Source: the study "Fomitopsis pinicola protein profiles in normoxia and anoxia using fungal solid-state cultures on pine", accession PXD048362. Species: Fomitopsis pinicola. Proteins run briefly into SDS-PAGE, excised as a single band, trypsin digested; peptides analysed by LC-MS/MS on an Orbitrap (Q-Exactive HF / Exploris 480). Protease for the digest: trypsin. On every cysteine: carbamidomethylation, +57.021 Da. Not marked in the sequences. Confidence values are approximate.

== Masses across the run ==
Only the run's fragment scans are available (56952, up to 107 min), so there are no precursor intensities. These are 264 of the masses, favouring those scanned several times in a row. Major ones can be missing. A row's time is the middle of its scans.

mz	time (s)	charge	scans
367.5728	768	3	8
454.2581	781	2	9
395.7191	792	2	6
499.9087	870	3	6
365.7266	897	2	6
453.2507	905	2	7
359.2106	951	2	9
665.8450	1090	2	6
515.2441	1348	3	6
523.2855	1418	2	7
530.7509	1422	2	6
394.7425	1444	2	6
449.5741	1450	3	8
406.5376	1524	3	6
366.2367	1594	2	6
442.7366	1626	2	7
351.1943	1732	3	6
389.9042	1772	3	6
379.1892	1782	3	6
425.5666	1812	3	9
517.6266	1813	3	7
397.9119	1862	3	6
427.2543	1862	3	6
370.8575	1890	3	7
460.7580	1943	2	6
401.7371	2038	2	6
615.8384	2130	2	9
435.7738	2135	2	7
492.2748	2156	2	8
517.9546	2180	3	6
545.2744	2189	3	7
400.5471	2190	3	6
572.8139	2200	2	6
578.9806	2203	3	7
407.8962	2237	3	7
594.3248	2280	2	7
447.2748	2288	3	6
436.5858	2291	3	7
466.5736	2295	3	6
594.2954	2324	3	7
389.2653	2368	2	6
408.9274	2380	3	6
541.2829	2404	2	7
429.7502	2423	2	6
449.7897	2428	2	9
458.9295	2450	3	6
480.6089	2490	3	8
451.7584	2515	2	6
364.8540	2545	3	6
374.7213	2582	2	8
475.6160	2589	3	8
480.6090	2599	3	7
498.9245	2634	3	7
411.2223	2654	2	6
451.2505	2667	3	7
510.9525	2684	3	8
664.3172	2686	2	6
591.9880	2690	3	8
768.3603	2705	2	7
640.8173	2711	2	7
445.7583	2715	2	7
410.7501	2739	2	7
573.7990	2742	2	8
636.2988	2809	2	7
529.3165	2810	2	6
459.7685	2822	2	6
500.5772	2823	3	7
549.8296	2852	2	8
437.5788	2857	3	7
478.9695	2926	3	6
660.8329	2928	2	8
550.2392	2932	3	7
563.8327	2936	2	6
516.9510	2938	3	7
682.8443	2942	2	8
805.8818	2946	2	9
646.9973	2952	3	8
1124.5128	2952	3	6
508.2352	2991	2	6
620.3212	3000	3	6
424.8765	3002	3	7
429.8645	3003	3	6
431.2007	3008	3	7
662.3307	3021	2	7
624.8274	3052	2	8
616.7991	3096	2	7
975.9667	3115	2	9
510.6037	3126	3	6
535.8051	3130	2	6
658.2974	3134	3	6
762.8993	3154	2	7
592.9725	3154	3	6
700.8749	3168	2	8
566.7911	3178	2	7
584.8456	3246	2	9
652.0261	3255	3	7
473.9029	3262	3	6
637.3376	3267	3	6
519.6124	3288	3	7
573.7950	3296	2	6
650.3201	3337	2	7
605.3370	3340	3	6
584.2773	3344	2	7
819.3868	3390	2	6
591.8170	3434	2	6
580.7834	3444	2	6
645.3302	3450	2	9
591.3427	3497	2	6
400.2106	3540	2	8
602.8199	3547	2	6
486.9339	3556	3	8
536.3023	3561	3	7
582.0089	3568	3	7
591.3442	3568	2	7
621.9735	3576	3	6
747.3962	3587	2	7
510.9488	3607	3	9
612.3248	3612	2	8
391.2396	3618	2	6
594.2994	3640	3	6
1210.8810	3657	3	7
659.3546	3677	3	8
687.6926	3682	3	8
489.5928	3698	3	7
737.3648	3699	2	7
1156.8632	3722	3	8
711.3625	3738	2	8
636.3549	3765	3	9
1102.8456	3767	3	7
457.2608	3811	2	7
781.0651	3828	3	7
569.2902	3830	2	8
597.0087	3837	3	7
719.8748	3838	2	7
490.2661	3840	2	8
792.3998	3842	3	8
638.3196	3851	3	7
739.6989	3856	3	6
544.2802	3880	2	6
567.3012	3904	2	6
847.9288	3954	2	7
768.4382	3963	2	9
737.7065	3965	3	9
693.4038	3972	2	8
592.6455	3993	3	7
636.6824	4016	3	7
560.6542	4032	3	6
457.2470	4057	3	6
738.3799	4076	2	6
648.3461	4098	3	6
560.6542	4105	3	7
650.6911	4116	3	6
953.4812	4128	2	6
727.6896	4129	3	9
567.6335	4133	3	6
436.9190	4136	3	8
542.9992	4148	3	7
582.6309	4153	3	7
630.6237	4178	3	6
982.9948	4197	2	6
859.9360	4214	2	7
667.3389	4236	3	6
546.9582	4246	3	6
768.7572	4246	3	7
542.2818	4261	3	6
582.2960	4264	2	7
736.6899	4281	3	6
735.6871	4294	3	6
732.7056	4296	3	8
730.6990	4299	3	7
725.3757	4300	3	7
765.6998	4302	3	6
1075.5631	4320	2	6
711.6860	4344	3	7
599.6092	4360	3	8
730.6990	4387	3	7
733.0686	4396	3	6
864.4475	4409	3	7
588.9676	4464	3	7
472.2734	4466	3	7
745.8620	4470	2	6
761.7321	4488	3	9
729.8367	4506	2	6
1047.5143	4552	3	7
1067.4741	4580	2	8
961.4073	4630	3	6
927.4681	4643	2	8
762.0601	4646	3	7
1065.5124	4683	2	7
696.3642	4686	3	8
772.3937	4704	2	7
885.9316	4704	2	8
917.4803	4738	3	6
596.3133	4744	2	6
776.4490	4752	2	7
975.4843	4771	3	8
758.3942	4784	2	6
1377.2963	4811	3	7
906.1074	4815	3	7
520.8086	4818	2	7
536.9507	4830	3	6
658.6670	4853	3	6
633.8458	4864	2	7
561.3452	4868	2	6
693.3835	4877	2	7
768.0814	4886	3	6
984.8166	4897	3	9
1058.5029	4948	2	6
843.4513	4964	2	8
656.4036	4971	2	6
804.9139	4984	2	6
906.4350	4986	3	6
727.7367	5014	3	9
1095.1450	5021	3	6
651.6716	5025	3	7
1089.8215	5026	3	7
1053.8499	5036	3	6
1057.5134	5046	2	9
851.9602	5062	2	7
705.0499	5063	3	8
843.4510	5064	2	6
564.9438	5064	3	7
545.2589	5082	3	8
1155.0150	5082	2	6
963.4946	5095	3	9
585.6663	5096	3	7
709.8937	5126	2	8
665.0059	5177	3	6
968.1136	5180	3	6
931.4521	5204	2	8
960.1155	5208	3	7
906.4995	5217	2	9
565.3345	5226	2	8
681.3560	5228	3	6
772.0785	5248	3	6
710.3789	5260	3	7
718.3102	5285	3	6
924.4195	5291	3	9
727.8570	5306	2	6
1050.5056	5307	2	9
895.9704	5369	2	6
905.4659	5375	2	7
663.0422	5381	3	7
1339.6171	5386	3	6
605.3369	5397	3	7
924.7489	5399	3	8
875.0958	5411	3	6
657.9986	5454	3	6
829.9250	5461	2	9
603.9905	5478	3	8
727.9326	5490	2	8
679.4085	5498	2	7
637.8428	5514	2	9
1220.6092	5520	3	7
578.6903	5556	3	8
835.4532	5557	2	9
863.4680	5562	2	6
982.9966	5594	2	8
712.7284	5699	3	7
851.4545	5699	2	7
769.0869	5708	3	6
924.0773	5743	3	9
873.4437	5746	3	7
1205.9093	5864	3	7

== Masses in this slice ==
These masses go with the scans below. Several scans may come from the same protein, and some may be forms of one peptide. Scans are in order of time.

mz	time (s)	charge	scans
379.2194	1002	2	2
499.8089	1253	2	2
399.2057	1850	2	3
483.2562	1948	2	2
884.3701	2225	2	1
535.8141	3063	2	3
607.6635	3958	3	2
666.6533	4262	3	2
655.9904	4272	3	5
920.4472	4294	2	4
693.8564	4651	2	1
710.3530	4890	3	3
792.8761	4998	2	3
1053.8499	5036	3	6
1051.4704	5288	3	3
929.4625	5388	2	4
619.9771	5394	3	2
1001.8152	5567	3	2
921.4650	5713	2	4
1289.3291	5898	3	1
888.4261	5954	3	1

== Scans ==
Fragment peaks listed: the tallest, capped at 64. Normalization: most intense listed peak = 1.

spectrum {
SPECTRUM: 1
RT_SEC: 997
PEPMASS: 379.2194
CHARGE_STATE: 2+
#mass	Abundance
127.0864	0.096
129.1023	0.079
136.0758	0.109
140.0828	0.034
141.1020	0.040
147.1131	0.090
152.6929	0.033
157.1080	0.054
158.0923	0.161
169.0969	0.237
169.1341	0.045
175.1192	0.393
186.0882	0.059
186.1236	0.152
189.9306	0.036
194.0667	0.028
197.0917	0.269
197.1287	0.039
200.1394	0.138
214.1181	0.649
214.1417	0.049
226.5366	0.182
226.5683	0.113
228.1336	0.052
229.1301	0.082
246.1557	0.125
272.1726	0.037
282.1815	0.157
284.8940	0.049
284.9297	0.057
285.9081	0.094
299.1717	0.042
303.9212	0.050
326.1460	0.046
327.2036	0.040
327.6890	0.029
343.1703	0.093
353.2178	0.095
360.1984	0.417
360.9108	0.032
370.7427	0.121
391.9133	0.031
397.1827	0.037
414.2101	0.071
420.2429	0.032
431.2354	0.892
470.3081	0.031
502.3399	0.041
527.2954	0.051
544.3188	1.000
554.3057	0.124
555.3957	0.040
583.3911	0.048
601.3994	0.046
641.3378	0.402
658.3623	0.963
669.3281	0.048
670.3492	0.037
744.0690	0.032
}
Rank 1: VNLANAR
Probability: 0.99
From: RRM domain-containing protein (FOMPIDRAFT_1022753, S8FWH4, Fomitopsis schrenkii)
Fragment ions:
m/z 157.11: y(1)-H2O
m/z 158.09: y(1)-NH3
m/z 175.12: y(1)
m/z 186.09: int. AN
m/z 186.12: a(2)
m/z 197.09: b(2)-NH3
m/z 200.14: int. NL-CO
m/z 214.12: b(2)
m/z 228.13: int. NL
m/z 229.13: y(2)-NH3
m/z 246.16: y(2)
m/z 299.17: int. NLA
m/z 327.20: b(3)
m/z 343.17: y(3)-NH3
m/z 360.20: y(3)
m/z 414.21: y(4)-NH3
m/z 431.24: y(4)
m/z 527.30: y(5)-NH3
m/z 544.32: y(5)
m/z 641.34: y(6)-NH3
m/z 658.36: y(6)

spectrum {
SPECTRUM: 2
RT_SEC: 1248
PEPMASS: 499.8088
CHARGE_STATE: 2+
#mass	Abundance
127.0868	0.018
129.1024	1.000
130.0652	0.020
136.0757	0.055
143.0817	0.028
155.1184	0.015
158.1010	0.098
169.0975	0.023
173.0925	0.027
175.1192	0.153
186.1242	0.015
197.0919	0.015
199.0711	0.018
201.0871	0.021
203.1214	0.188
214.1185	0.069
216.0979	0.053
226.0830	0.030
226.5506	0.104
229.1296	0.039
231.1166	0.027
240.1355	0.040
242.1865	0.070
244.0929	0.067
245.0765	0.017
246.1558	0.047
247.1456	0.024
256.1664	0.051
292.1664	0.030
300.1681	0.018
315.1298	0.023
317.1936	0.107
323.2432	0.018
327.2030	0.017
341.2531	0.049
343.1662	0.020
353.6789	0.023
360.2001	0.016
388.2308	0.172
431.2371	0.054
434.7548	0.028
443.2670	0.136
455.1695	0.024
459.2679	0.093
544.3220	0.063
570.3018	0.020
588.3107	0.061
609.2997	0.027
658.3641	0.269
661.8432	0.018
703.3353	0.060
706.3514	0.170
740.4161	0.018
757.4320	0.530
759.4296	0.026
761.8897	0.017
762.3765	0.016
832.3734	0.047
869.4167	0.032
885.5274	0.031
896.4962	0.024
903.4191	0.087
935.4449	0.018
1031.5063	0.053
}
Against scan 1, this peptide measures about 241.18 Da heavier. Shared peaks include that scan's y(1), y(2), y(3), y(4), y(5) and y(6).
Rank 1: IKVNLANAR
Probability: 0.99
From: RRM domain-containing protein (FOMPIDRAFT_1022753, S8FWH4, Fomitopsis schrenkii)
Fragment ions:
m/z 175.12: y(1)
m/z 229.13: y(2)-NH3
m/z 242.19: b(2)
m/z 246.16: y(2)
m/z 323.24: b(3)-H2O
m/z 327.20: int. VNL
m/z 341.25: b(3)
m/z 360.20: y(3)
m/z 431.24: y(4)
m/z 434.75: y(8)-NH3++
m/z 443.27: y(8)++
m/z 544.32: y(5)
m/z 658.36: y(6)
m/z 757.43: y(7)
m/z 885.53: y(8)

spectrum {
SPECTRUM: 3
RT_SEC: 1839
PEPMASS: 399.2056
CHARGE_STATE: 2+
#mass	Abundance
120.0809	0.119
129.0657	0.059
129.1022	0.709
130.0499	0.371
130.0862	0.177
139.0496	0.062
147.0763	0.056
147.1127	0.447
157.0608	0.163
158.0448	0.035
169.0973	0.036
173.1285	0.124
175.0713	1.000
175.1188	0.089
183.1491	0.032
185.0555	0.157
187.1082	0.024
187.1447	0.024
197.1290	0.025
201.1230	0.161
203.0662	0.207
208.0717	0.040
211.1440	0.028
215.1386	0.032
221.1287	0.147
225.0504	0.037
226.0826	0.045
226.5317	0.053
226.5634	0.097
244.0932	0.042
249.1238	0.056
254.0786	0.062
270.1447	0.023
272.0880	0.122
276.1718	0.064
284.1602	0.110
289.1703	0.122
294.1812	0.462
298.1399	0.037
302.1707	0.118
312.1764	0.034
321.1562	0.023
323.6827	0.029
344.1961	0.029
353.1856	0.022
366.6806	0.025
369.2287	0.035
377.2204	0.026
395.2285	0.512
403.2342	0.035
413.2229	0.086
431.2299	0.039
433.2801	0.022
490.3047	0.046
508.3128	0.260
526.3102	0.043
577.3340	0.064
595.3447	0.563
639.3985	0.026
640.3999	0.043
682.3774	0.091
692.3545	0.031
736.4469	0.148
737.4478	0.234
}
Rank 1: DSSLTFK
Probability: 0.98
From: Glucoamylase (FOMPIDRAFT_154119, S8DWK5, Fomitopsis schrenkii)
Fragment ions:
m/z 120.08: immonium F
m/z 129.10: y(1)-H2O
m/z 130.09: y(1)-NH3
m/z 147.11: y(1)
m/z 173.13: int. SL-CO
m/z 175.07: a(2)
m/z 185.06: b(2)-H2O
m/z 187.14: int. LT-CO
m/z 197.13: int. LT-H2O
m/z 201.12: int. SL
m/z 203.07: b(2)
m/z 215.14: int. LT
m/z 221.13: int. TF-CO
m/z 249.12: int. TF
m/z 272.09: b(3)-H2O
m/z 276.17: y(2)-H2O
m/z 284.16: int. SLT-H2O
m/z 289.17: y(5)-H2O++
m/z 294.18: y(2)
m/z 302.17: int. SLT
m/z 377.22: y(3)-H2O
m/z 395.23: y(3)
m/z 490.30: y(4)-H2O
m/z 508.31: y(4)
m/z 577.33: y(5)-H2O
m/z 595.34: y(5)
m/z 682.38: y(6)

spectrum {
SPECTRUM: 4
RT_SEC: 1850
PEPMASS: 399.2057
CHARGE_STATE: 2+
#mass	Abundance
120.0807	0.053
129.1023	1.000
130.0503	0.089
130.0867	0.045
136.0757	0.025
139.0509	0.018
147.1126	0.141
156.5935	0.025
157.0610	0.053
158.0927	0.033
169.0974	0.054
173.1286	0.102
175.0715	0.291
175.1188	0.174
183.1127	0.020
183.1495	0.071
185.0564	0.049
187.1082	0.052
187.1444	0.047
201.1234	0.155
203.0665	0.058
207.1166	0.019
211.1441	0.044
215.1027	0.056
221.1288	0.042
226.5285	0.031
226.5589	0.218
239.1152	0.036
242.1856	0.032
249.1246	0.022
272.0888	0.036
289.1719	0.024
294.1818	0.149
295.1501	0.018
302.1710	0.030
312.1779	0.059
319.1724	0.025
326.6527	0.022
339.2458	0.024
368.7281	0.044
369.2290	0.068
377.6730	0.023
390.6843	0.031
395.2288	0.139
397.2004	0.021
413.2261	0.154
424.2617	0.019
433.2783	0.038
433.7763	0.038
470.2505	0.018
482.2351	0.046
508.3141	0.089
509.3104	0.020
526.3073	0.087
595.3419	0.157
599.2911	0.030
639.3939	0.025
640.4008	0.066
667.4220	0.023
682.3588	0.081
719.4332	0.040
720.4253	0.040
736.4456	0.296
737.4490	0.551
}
The same precursor as scan 3 and at about the same time. The peaks in common include that scan's b(2), y(1), y(2), y(3), y(4) and y(5).
Rank 1: DSSLTFK
Probability: 0.85
Other contenders: other (confidence 0.15)
From: Glucoamylase (FOMPIDRAFT_154119, S8DWK5, Fomitopsis schrenkii)
Fragment ions:
m/z 120.08: immonium F
m/z 129.10: y(1)-H2O
m/z 130.09: y(1)-NH3
m/z 147.11: y(1)
m/z 175.07: a(2)
m/z 185.06: b(2)-H2O
m/z 203.07: b(2)
m/z 272.09: b(3)-H2O
m/z 289.17: y(5)-H2O++
m/z 294.18: y(2)
m/z 302.17: int. SLT
m/z 395.23: y(3)
m/z 508.31: y(4)
m/z 595.34: y(5)
Looks chimeric with: VDLKPLITHR, charge 3, m/z 397.91; its peaks: y(1) 175.12, b(2) 215.10, y(2) 312.18, y(3) 413.23, y(4) 526.31, y(5) 639.39, y(6) 736.45

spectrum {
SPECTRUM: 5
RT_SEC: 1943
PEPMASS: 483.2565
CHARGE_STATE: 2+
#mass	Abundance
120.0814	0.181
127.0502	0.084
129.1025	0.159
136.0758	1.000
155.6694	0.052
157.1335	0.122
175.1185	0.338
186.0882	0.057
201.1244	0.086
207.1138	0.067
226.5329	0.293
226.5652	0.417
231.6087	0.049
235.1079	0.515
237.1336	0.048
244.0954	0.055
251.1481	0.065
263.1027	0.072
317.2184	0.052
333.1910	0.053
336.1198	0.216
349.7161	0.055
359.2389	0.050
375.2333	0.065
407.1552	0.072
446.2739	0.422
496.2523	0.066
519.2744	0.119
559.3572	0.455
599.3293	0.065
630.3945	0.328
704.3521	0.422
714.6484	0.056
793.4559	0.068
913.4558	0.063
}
Rank 1: GDYAIATVR
Probability: 0.99
From: NAD-binding protein (FOMPIDRAFT_1037691, S8DZ81, Fomitopsis schrenkii)
Fragment ions:
m/z 136.08: immonium Y
m/z 175.12: y(1)
m/z 201.12: int. TV
m/z 207.11: int. YA-CO
m/z 235.11: int. YA
m/z 336.12: b(3)
m/z 375.23: y(3)
m/z 407.16: b(4)
m/z 446.27: y(4)
m/z 559.36: y(5)
m/z 630.39: y(6)
m/z 793.46: y(7)

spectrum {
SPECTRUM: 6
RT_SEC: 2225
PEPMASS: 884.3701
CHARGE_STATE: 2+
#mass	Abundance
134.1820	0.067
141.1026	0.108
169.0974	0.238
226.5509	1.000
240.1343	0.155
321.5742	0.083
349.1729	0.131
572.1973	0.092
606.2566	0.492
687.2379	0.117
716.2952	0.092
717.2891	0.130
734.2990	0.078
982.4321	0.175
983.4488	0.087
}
Rank 1: PAAGCDDVTFQPCSDK
Probability: 0.90
From: Glucoamylase (FOMPIDRAFT_154119, S8DWK5, Fomitopsis schrenkii)
Fragment ions:
m/z 141.10: a(2)
m/z 169.10: b(2)
m/z 240.13: b(3)
m/z 349.17: y(3)
m/z 606.26: y(5)
m/z 687.24: b(7)
m/z 717.29: y(6)-NH3
m/z 982.43: y(8)

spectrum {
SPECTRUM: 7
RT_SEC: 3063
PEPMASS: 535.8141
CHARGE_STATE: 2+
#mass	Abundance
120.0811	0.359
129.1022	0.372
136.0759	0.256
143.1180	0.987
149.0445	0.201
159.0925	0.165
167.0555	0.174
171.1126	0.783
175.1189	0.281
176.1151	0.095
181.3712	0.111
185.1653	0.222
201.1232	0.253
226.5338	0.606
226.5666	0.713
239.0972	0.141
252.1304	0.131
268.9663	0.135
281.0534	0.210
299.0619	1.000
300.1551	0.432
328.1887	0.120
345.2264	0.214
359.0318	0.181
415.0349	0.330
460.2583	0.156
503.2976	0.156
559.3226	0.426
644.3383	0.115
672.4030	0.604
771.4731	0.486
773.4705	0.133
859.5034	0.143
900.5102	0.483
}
Rank 1: AVEVIVDVAR
Probability: 0.99
From: NAD-binding protein (FOMPIDRAFT_1037691, S8DZ81, Fomitopsis schrenkii)
Fragment ions:
m/z 143.12: a(2)
m/z 171.11: b(2)
m/z 175.12: y(1)
m/z 300.16: b(3)
m/z 328.19: y(6)-NH3++
m/z 345.23: y(3)
m/z 559.32: y(5)
m/z 672.40: y(6)
m/z 771.47: y(7)
m/z 900.51: y(8)

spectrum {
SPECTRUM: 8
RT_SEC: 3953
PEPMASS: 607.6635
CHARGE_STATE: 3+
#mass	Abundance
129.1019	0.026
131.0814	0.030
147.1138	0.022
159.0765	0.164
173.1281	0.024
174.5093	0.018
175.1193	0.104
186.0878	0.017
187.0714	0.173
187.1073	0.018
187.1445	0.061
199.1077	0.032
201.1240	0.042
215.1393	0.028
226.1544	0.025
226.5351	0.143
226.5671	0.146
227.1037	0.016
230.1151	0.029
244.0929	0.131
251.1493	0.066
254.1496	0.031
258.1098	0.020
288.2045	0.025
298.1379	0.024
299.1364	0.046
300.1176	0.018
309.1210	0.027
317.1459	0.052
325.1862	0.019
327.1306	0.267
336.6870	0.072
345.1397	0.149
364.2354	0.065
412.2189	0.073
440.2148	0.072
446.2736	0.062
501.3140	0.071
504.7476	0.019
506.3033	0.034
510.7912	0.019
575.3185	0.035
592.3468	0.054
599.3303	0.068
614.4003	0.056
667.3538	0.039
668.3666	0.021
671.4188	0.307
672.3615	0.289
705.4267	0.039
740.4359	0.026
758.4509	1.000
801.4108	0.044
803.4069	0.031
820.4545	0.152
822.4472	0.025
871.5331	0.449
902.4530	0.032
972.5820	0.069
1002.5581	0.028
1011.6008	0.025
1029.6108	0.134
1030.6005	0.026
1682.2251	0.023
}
Rank 1: LHIVELDVTEPEASIR
Probability: 0.99
From: NAD-binding protein (FOMPIDRAFT_1037691, S8DZ81, Fomitopsis schrenkii)
Fragment ions:
m/z 175.12: y(1)
m/z 251.15: b(2)
m/z 288.20: y(2)
m/z 336.69: y(6)++
m/z 364.24: b(3)
m/z 446.27: y(4)
m/z 510.79: b(9)++
m/z 575.32: y(5)
m/z 592.35: b(5)
m/z 672.36: y(6)
m/z 705.43: b(6)
m/z 801.41: y(7)
m/z 820.45: b(7)
m/z 902.45: y(8)
m/z 1002.56: b(9)-H2O
Looks chimeric with: DAGTISGLNVLR, charge 2, m/z 608.34; its peaks: b(2) 187.07, b(3) 244.09, b(4) 345.14, y(4) 501.31, y(5) 614.40, y(6) 671.42, y(7) 758.45, y(8) 871.53, y(9) 972.58, y(10) 1029.61

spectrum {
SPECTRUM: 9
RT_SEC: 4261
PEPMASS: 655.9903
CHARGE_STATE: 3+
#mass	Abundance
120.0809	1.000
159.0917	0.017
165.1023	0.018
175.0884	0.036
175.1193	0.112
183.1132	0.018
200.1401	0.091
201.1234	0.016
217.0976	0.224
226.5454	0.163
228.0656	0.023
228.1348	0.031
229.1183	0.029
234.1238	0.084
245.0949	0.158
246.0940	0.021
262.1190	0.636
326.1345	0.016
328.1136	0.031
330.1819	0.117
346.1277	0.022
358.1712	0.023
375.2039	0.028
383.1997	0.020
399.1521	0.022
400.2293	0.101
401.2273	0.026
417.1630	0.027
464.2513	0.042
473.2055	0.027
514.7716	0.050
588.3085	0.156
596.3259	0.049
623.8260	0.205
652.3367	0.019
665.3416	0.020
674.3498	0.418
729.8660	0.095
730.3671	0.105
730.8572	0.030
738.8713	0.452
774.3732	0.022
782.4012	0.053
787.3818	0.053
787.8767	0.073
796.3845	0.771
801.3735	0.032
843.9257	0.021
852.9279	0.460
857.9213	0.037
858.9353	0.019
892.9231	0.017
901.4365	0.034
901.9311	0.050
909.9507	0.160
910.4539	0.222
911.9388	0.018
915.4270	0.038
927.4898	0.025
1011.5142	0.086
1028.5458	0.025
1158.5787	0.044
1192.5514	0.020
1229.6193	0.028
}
Rank 1: FNIDETAFTGAWGRPQR
Probability: 0.99
From: Glucoamylase (FOMPIDRAFT_154119, S8DWK5, Fomitopsis schrenkii)
Fragment ions:
m/z 120.08: immonium F
m/z 159.09: immonium W
m/z 175.12: y(1)
m/z 200.14: int. NI-CO
m/z 201.12: int. ID-CO
m/z 228.13: int. NI
m/z 229.12: int. ID
m/z 234.12: a(2)
m/z 245.09: b(2)-NH3
m/z 262.12: b(2)
m/z 328.11: int. DET-H2O
m/z 346.13: int. DET
m/z 375.20: b(3)
m/z 383.20: y(3)-NH3
m/z 400.23: y(3)
m/z 417.16: int. DETA
m/z 464.25: y(8)++
m/z 473.21: b(4)-NH3
m/z 514.77: y(9)++
m/z 588.31: y(10)++
m/z 596.33: y(5)-NH3
m/z 623.83: y(11)++
m/z 665.34: y(12)-H2O++
m/z 674.35: y(12)++
m/z 729.87: y(13)-H2O++
m/z 730.37: y(13)-H2O++ isotope
m/z 738.87: y(13)++
m/z 782.40: y(6)-NH3
m/z 787.38: y(14)-H2O++
m/z 787.88: y(14)-NH3++
m/z 796.38: y(14)++
m/z 843.93: y(15)-H2O++
m/z 852.93: y(15)++
m/z 901.44: y(16)-NH3++
m/z 901.93: y(16)-NH3++ isotope
m/z 909.95: y(16)++
m/z 910.45: y(16)++ isotope
m/z 927.49: y(8)
m/z 1011.51: y(9)-NH3
m/z 1028.55: y(9)
m/z 1158.58: y(10)-NH3
m/z 1229.62: y(11)-NH3

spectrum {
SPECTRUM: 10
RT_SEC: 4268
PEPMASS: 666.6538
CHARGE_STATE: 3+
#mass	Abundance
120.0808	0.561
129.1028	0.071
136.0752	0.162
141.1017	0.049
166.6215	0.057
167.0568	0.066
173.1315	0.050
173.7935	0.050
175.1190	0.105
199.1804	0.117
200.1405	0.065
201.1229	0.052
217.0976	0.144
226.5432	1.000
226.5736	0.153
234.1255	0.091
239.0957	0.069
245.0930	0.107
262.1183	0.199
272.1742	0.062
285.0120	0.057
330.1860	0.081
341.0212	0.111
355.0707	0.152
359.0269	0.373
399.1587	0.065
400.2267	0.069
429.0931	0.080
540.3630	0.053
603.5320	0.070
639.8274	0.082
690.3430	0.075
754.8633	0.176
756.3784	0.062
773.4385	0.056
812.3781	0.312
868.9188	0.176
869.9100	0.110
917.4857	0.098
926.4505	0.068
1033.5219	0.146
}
Rank 1: FNIDETAFTGAW[+31.9898]GRPQR
Probability: 0.35
Other contenders: other (confidence 0.65)
From: Glucoamylase (FOMPIDRAFT_154119, S8DWK5, Fomitopsis schrenkii), if the peptide is right
Fragment ions:
m/z 120.08: immonium F
m/z 175.12: y(1)
m/z 234.13: a(2)
m/z 245.09: b(2)-NH3
m/z 262.12: b(2)
m/z 400.23: y(3)
m/z 690.34: y(12)++
m/z 754.86: y(13)++
m/z 812.38: y(14)++
m/z 868.92: y(15)++

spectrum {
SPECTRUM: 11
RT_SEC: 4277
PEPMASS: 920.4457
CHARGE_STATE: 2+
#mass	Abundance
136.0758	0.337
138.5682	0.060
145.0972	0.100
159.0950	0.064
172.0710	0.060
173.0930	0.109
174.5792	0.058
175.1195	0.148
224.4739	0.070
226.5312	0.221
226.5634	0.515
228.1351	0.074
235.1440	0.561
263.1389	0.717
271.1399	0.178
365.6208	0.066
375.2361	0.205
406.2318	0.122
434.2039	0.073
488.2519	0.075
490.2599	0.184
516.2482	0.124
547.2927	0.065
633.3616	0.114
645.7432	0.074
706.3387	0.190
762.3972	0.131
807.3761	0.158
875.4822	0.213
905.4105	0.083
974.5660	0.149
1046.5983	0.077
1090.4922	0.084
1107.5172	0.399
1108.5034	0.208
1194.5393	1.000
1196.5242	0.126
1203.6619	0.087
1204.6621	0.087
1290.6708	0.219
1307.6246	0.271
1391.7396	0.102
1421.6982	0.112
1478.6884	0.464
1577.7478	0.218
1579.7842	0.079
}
Rank 1: VYVGNLSWNTTDDSLR
Probability: 0.99
From: RRM domain-containing protein (FOMPIDRAFT_1022753, S8FWH4, Fomitopsis schrenkii)
Fragment ions:
m/z 136.08: immonium Y
m/z 172.07: int. GN
m/z 175.12: y(1)
m/z 228.14: int. NL
m/z 235.14: a(2)
m/z 263.14: b(2)
m/z 271.14: int. VGN
m/z 375.24: y(3)
m/z 434.20: int. YVGN
m/z 490.26: y(4)
m/z 516.25: b(5)-NH3
m/z 706.34: y(6)
m/z 807.38: y(7)
m/z 1090.49: y(9)-NH3
m/z 1107.52: y(9)
m/z 1194.54: y(10)
m/z 1307.62: y(11)
m/z 1478.69: y(13)
m/z 1577.75: y(14)

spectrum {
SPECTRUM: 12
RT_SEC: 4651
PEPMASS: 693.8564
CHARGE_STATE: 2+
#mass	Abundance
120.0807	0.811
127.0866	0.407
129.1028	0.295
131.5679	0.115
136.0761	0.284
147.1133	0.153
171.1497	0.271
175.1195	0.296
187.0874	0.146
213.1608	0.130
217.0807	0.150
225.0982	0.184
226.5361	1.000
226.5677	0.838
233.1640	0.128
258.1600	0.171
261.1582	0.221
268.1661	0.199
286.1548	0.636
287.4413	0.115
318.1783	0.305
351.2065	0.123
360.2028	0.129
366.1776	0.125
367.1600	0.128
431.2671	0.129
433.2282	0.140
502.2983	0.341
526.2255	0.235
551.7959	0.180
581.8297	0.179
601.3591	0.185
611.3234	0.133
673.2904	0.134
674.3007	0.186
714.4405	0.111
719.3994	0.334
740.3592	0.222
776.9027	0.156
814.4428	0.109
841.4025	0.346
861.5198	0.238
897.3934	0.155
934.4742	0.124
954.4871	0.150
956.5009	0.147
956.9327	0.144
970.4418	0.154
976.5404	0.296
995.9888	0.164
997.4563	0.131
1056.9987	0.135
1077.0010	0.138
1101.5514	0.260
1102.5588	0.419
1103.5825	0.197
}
Rank 1: VWFITGTSSGFGK
Probability: 0.99
From: NAD-binding protein (FOMPIDRAFT_1037691, S8DZ81, Fomitopsis schrenkii)
Fragment ions:
m/z 120.08: immonium F
m/z 129.10: y(1)-H2O
m/z 147.11: y(1)
m/z 258.16: a(2)
m/z 286.15: b(2)
m/z 351.21: y(3)
m/z 433.23: b(3)
m/z 740.36: y(8)
m/z 841.40: y(9)
m/z 954.49: y(10)
m/z 1101.55: y(11)

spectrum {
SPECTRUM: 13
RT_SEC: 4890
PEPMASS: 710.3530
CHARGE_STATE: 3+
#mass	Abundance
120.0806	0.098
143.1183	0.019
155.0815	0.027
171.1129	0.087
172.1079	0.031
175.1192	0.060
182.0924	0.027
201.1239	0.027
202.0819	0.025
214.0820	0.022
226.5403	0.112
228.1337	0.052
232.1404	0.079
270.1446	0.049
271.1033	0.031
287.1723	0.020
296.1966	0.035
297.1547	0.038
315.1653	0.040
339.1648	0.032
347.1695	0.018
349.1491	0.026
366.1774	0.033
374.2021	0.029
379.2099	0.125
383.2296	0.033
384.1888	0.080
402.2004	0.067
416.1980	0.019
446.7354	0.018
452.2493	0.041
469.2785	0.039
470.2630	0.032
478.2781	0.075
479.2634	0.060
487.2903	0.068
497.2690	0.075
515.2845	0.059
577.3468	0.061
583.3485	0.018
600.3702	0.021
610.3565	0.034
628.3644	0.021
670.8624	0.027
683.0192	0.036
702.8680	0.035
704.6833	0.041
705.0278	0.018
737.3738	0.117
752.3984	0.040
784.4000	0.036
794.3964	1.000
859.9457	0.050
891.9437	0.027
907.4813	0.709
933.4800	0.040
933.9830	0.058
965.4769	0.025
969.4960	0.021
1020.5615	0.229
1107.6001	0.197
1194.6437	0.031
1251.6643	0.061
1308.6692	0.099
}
Rank 1: QAFSQYGNILDSIVM[+15.9949]RDR
Probability: 0.90
From: RRM domain-containing protein (FOMPIDRAFT_1022753, S8FWH4, Fomitopsis schrenkii)
Fragment ions:
m/z 120.08: immonium F
m/z 172.11: a(2)
m/z 175.12: y(1)
m/z 182.09: b(2)-H2O
m/z 347.17: b(3)
m/z 416.20: b(4)-H2O
m/z 446.74: y(7)++
m/z 702.87: y(12)++
m/z 704.68: p-NH3+++
m/z 752.40: y(13)-CH4SO++
m/z 784.40: y(13)++
m/z 859.95: y(15)-CH4SO++
m/z 891.94: y(15)++
m/z 933.48: y(16)-CH4SO++
m/z 933.98: y(16)-CH4SO++ isotope
m/z 965.48: y(16)++

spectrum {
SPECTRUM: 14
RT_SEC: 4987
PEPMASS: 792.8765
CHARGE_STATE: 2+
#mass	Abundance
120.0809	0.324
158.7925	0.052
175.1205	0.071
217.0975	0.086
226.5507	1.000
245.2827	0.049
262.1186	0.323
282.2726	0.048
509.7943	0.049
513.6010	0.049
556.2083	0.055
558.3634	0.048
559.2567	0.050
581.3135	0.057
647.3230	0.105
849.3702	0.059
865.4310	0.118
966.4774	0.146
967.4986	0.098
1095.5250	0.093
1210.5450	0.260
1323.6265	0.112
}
Compared with scan 9, the neutral mass is about 381.21 Da lighter. Shared peaks include scan 9's b(2) and y(1). Shifted by that mass: scan 9's y(9) to 647.32 (y(6) here).
Rank 1: FNIDETAFTGAWGR
Probability: 0.99
From: Glucoamylase (FOMPIDRAFT_154119, S8DWK5, Fomitopsis schrenkii)
Fragment ions:
m/z 120.08: immonium F
m/z 175.12: y(1)
m/z 262.12: b(2)
m/z 647.32: y(6)
m/z 865.43: y(8)
m/z 966.48: y(9)
m/z 1095.53: y(10)
m/z 1210.55: y(11)
m/z 1323.63: y(12)

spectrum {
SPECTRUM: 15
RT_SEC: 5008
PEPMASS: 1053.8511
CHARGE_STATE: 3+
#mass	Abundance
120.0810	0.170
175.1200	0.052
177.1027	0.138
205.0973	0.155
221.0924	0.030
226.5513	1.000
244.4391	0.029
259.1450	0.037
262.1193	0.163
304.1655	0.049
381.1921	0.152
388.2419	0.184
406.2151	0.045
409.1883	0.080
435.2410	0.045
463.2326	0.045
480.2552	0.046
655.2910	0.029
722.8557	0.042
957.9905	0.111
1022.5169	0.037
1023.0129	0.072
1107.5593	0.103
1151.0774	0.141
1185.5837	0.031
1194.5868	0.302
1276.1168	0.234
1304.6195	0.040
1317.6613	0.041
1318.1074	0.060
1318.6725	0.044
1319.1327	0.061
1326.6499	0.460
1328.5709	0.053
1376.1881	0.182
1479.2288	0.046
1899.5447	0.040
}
Rank 1: GFGFVTYSSGLEAQSAITNLNEQELDGRR
Probability: 0.90
From: RRM domain-containing protein (FOMPIDRAFT_1022753, S8FWH4, Fomitopsis schrenkii)
Fragment ions:
m/z 120.08: immonium F
m/z 175.12: y(1)
m/z 177.10: a(2)
m/z 205.10: b(2)
m/z 262.12: b(3)
m/z 304.17: int. GFV
m/z 381.19: a(4)
m/z 388.24: y(3)
m/z 409.19: b(4)
m/z 722.86: y(12)++
m/z 957.99: y(17)++
m/z 1022.52: y(18)++
m/z 1023.01: y(18)++ isotope
m/z 1107.56: y(20)++
m/z 1151.08: y(21)++
m/z 1185.58: y(22)-H2O++
m/z 1194.59: y(22)++
m/z 1276.12: y(23)++
m/z 1317.66: y(24)-H2O++
m/z 1326.65: y(24)++
m/z 1376.19: y(25)++

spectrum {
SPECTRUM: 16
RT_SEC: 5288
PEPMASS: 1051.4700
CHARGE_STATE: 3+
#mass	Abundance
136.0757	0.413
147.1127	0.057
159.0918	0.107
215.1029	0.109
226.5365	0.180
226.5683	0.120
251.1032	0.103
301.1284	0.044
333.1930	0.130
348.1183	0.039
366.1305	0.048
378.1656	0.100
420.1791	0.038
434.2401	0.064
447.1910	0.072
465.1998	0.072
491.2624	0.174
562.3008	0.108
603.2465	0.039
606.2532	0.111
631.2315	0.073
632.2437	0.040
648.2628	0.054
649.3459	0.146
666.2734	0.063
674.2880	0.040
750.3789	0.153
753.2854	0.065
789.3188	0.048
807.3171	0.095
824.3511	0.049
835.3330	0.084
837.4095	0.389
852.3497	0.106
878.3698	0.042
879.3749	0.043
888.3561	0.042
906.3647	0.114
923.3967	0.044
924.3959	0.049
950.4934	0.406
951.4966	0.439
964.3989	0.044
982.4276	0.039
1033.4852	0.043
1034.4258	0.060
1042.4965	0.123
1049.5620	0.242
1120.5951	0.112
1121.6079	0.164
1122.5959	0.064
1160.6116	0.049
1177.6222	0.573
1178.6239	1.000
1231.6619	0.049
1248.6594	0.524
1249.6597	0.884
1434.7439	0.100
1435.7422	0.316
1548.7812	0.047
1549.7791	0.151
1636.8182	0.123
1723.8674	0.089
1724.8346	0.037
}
Rank 1: DANTVLASIHTFDPAAGCDDVTFQPCSDK
Probability: 0.60
Other contenders: other (confidence 0.40)
From: Glucoamylase (FOMPIDRAFT_154119, S8DWK5, Fomitopsis schrenkii), if the peptide is right
Fragment ions:
m/z 147.11: y(1)
m/z 562.30: b(11)++
m/z 606.25: y(5)
m/z 982.43: y(8)

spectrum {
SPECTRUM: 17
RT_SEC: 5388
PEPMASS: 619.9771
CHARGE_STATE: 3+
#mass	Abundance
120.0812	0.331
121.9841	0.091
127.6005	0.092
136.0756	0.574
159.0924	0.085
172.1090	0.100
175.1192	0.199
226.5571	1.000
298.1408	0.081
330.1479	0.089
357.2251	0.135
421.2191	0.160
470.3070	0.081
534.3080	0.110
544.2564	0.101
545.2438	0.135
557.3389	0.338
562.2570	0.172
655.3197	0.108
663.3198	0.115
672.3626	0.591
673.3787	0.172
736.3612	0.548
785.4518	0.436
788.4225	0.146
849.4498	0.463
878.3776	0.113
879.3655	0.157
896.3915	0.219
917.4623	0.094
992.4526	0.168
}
Rank 1: QAFSQYGNILDSIVM[+15.9949]R
Probability: 0.90
From: RRM domain-containing protein (FOMPIDRAFT_1022753, S8FWH4, Fomitopsis schrenkii)
Fragment ions:
m/z 120.08: immonium F
m/z 136.08: immonium Y
m/z 172.11: a(2)
m/z 175.12: y(1)
m/z 330.15: b(3)-NH3
m/z 357.23: y(3)-CH4SO
m/z 421.22: y(3)
m/z 470.31: y(4)-CH4SO
m/z 534.31: y(4)
m/z 544.26: b(5)-H2O
m/z 545.24: b(5)-NH3
m/z 557.34: y(5)-CH4SO
m/z 562.26: b(5)
m/z 672.36: y(6)-CH4SO
m/z 736.36: y(6)
m/z 785.45: y(7)-CH4SO
m/z 849.45: y(7)
m/z 878.38: b(8)-H2O
m/z 879.37: b(8)-NH3
m/z 896.39: b(8)
m/z 992.45: b(9)-NH3

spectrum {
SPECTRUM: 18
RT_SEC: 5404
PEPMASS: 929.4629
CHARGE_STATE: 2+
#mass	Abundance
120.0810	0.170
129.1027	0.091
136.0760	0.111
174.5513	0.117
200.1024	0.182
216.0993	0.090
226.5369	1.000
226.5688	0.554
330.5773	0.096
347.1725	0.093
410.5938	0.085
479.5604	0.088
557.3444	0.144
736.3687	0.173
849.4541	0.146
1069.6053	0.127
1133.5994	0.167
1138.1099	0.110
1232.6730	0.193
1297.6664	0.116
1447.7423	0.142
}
Rank 1: QAFSQYGNILDSIVM[+15.9949]R
Probability: 0.90
From: RRM domain-containing protein (FOMPIDRAFT_1022753, S8FWH4, Fomitopsis schrenkii)
Fragment ions:
m/z 120.08: immonium F
m/z 136.08: immonium Y
m/z 200.10: b(2)
m/z 347.17: b(3)
m/z 557.34: y(5)-CH4SO
m/z 736.37: y(6)
m/z 849.45: y(7)
m/z 1069.61: y(10)-CH4SO
m/z 1133.60: y(10)
m/z 1232.67: y(11)-CH4SO

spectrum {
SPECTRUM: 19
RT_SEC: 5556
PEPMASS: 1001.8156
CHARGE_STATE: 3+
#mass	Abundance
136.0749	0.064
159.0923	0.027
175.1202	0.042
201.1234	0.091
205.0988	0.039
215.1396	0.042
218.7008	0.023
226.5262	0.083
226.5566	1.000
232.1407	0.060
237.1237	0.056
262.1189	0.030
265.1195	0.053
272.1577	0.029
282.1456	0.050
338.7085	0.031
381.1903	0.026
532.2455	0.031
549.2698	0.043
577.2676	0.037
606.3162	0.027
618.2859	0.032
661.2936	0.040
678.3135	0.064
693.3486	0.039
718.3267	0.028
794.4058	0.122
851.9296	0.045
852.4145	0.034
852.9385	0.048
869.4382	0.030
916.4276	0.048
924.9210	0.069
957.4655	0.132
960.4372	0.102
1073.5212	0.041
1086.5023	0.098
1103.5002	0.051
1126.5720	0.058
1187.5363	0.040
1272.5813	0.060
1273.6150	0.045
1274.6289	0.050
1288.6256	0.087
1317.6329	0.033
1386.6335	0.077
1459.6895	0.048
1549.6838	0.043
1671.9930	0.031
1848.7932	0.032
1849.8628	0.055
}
Against scan 15, this peptide measures about 156.11 Da lighter. Recurring here: scan 15's b(2), b(3) and y(1). Shifted by that mass: scan 15's y(3) to 232.14 (y(2) here).
Rank 1: GFGFVTYSSGLEAQSAITNLNEQELDGR
Probability: 0.90
From: RRM domain-containing protein (FOMPIDRAFT_1022753, S8FWH4, Fomitopsis schrenkii)
Fragment ions:
m/z 136.07: immonium Y
m/z 175.12: y(1)
m/z 205.10: b(2)
m/z 232.14: y(2)
m/z 262.12: b(3)
m/z 960.44: y(8)
m/z 1073.52: y(9)
m/z 1288.63: y(11)

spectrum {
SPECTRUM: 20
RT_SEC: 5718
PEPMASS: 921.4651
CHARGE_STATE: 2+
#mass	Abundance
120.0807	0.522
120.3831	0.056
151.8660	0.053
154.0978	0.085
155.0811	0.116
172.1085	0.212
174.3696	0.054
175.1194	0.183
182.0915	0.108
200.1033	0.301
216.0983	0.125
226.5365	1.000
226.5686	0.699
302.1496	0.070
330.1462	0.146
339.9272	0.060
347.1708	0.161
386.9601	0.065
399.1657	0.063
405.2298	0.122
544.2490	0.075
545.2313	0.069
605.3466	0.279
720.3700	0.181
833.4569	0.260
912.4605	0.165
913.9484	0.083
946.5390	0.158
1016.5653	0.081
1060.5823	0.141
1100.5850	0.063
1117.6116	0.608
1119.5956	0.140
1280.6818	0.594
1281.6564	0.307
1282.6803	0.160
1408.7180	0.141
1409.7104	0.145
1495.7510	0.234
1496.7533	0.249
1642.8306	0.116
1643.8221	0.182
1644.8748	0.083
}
Compared with scan 17, this peptide measures about 15.99 Da lighter. The peaks in common include that scan's y(1). Shifted by that mass: scan 17's y(3) to 405.23, y(6) to 720.37, y(7) to 833.46.
Rank 1: QAFSQYGNILDSIVMR
Probability: 0.99
From: RRM domain-containing protein (FOMPIDRAFT_1022753, S8FWH4, Fomitopsis schrenkii)
Fragment ions:
m/z 120.08: immonium F
m/z 172.11: a(2)
m/z 175.12: y(1)
m/z 182.09: b(2)-H2O
m/z 200.10: b(2)
m/z 216.10: int. SQ
m/z 330.15: b(3)-NH3
m/z 347.17: b(3)
m/z 405.23: y(3)
m/z 544.25: b(5)-H2O
m/z 545.23: b(5)-NH3
m/z 605.35: y(5)
m/z 720.37: y(6)
m/z 833.46: y(7)
m/z 912.46: p-H2O++
m/z 946.54: y(8)
m/z 1060.58: y(9)
m/z 1100.59: y(10)-NH3
m/z 1117.61: y(10)
m/z 1280.68: y(11)
m/z 1408.72: y(12)
m/z 1409.71: y(12) isotope
m/z 1495.75: y(13)
m/z 1496.75: y(13) isotope
m/z 1642.83: y(14)
m/z 1643.82: y(14) isotope

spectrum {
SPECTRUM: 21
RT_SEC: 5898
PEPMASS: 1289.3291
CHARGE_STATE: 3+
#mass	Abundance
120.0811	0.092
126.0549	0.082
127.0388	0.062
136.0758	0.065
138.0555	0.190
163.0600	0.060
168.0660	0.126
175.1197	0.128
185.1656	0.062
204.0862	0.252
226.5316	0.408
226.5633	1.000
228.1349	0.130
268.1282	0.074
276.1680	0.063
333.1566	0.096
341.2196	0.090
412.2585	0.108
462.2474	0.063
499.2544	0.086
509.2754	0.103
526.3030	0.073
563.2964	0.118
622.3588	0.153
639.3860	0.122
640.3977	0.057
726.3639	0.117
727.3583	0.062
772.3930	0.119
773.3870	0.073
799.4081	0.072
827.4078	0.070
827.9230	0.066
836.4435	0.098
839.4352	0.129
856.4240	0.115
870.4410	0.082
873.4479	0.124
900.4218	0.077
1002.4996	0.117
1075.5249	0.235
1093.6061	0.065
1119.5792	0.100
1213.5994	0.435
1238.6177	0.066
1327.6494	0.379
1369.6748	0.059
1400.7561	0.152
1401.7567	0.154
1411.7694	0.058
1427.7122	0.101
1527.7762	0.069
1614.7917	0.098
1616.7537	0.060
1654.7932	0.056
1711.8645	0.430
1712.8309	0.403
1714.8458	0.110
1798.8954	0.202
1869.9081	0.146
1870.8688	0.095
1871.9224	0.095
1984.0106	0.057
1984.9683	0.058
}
Rank 1: AGVLANIGSAGSLSSGANSGIVIASPSTVNPNYLYTWTR
Probability: 0.99
From: Glucoamylase (FOMPIDRAFT_154119, S8DWK5, Fomitopsis schrenkii)
Fragment ions:
m/z 136.08: immonium Y
m/z 175.12: y(1)
m/z 228.13: b(3)
m/z 276.17: y(2)
m/z 341.22: b(4)
m/z 412.26: b(5)
m/z 462.25: y(3)
m/z 499.25: int. PSTVN
m/z 509.28: b(6)-NH3
m/z 526.30: b(6)
m/z 563.30: y(4)
m/z 622.36: b(7)-NH3
m/z 639.39: b(7)
m/z 726.36: y(5)
m/z 839.44: y(6)
m/z 856.42: y(14)++
m/z 1002.50: y(7)
m/z 1093.61: b(13)-H2O
m/z 1213.60: y(9)
m/z 1327.65: y(10)
m/z 1369.67: y(26)-NH3++
m/z 1527.78: b(18)
m/z 1614.79: b(19)
m/z 1654.79: b(20)-NH3
m/z 1711.86: y(14)
m/z 1798.90: y(15)
m/z 1869.91: y(16)

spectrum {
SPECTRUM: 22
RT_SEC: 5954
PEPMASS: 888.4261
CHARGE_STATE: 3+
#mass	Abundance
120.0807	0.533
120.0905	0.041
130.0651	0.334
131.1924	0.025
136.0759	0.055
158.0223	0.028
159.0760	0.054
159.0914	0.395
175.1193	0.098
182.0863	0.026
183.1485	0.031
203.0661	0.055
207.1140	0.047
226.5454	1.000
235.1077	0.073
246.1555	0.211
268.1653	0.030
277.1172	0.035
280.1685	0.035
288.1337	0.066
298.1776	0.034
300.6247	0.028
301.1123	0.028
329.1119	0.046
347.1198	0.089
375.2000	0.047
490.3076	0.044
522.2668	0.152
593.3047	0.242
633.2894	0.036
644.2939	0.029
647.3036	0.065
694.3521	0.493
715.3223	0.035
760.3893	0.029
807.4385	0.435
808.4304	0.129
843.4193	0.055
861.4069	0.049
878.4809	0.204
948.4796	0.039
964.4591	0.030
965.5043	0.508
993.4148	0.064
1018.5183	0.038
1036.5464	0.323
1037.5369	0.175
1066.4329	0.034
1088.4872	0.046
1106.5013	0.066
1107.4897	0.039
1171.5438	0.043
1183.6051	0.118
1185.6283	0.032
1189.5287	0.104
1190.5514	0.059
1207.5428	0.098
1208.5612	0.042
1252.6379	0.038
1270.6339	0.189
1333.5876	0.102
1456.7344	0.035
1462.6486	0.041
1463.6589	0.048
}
Rank 1: SDGSPLSAYDLTWSFASALTAFEAR
Probability: 0.99
From: Glucoamylase (FOMPIDRAFT_154119, S8DWK5, Fomitopsis schrenkii)
Fragment ions:
m/z 120.08: immonium F
m/z 136.08: immonium Y
m/z 159.08: int. SA
m/z 159.09: immonium W
m/z 175.12: y(1)
m/z 203.07: b(2)
m/z 207.11: int. AY-CO
m/z 235.11: int. AY
m/z 246.16: y(2)
m/z 277.12: int. FE
m/z 288.13: int. TW
m/z 298.18: int. SPL
m/z 329.11: b(4)-H2O
m/z 347.12: b(4)
m/z 375.20: y(3)
m/z 522.27: y(4)
m/z 593.30: y(5)
m/z 644.29: b(7)
m/z 647.30: int. PLSAYD
m/z 694.35: y(6)
m/z 715.32: b(8)
m/z 807.44: y(7)
m/z 878.48: y(8)
m/z 948.48: y(9)-NH3
m/z 965.50: y(9)
m/z 993.41: b(10)
m/z 1018.52: y(10)-H2O
m/z 1036.55: y(10)
m/z 1088.49: b(11)-H2O
m/z 1106.50: b(11)
m/z 1183.61: y(11)
m/z 1189.53: b(12)-H2O
m/z 1207.54: b(12)
m/z 1252.64: y(12)-H2O
m/z 1270.63: y(12)
m/z 1456.73: y(13)
m/z 1462.65: b(14)-H2O
m/z 1463.66: b(14)-H2O isotope

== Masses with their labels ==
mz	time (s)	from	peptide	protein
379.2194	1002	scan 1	VNLANAR	RRM domain-containing protein (S8FWH4)
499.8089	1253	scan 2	IKVNLANAR	RRM domain-containing protein (S8FWH4)
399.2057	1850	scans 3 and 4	DSSLTFK	Glucoamylase (S8DWK5)
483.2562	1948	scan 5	GDYAIATVR	NAD-binding protein (S8DZ81)
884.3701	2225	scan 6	PAAGCDDVTFQPCSDK	Glucoamylase (S8DWK5)
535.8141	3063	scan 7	AVEVIVDVAR	NAD-binding protein (S8DZ81)
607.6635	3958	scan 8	LHIVELDVTEPEASIR	NAD-binding protein (S8DZ81)
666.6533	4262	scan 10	FNIDETAFTGAW[+31.9898]GRPQR (only a guess)	Glucoamylase (S8DWK5), if the peptide is right
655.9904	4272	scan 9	FNIDETAFTGAWGRPQR	Glucoamylase (S8DWK5)
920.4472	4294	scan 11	VYVGNLSWNTTDDSLR	RRM domain-containing protein (S8FWH4)
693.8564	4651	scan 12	VWFITGTSSGFGK	NAD-binding protein (S8DZ81)
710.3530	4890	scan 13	QAFSQYGNILDSIVM[+15.9949]RDR	RRM domain-containing protein (S8FWH4)
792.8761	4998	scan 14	FNIDETAFTGAWGR	Glucoamylase (S8DWK5)
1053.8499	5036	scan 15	GFGFVTYSSGLEAQSAITNLNEQELDGRR	RRM domain-containing protein (S8FWH4)
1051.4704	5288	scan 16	DANTVLASIHTFDPAAGCDDVTFQPCSDK (uncertain)	Glucoamylase (S8DWK5), if the peptide is right
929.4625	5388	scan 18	QAFSQYGNILDSIVM[+15.9949]R	RRM domain-containing protein (S8FWH4)
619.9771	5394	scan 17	QAFSQYGNILDSIVM[+15.9949]R	RRM domain-containing protein (S8FWH4)
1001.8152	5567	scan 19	GFGFVTYSSGLEAQSAITNLNEQELDGR	RRM domain-containing protein (S8FWH4)
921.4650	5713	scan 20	QAFSQYGNILDSIVMR	RRM domain-containing protein (S8FWH4)
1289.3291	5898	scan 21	AGVLANIGSAGSLSSGANSGIVIASPSTVNPNYLYTWTR	Glucoamylase (S8DWK5)
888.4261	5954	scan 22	SDGSPLSAYDLTWSFASALTAFEAR	Glucoamylase (S8DWK5)

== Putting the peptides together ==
- Scans 1, 2, 11, 13, 15, 17, 18, 19 and 20: 7 peptides of RRM domain-containing protein (FOMPIDRAFT_1022753, S8FWH4, Fomitopsis schrenkii). These scans cover residues 5-38 and 45-82 of its 150 residues.
- Scans 3, 4, 6, 9, 14, 21 and 22: 6 peptides of Glucoamylase (FOMPIDRAFT_154119, S8DWK5, Fomitopsis schrenkii). These scans cover residues 34-79, 127-143, 280-295 and 427-451 of its 570 residues. Scans 10 and 16 may belong here too.
- Scans 5, 7, 8 and 12: 4 peptides of NAD-binding protein (FOMPIDRAFT_1037691, S8DZ81, Fomitopsis schrenkii). These scans cover residues 14-26, 36-44, 61-76 and 238-247 of its 301 residues.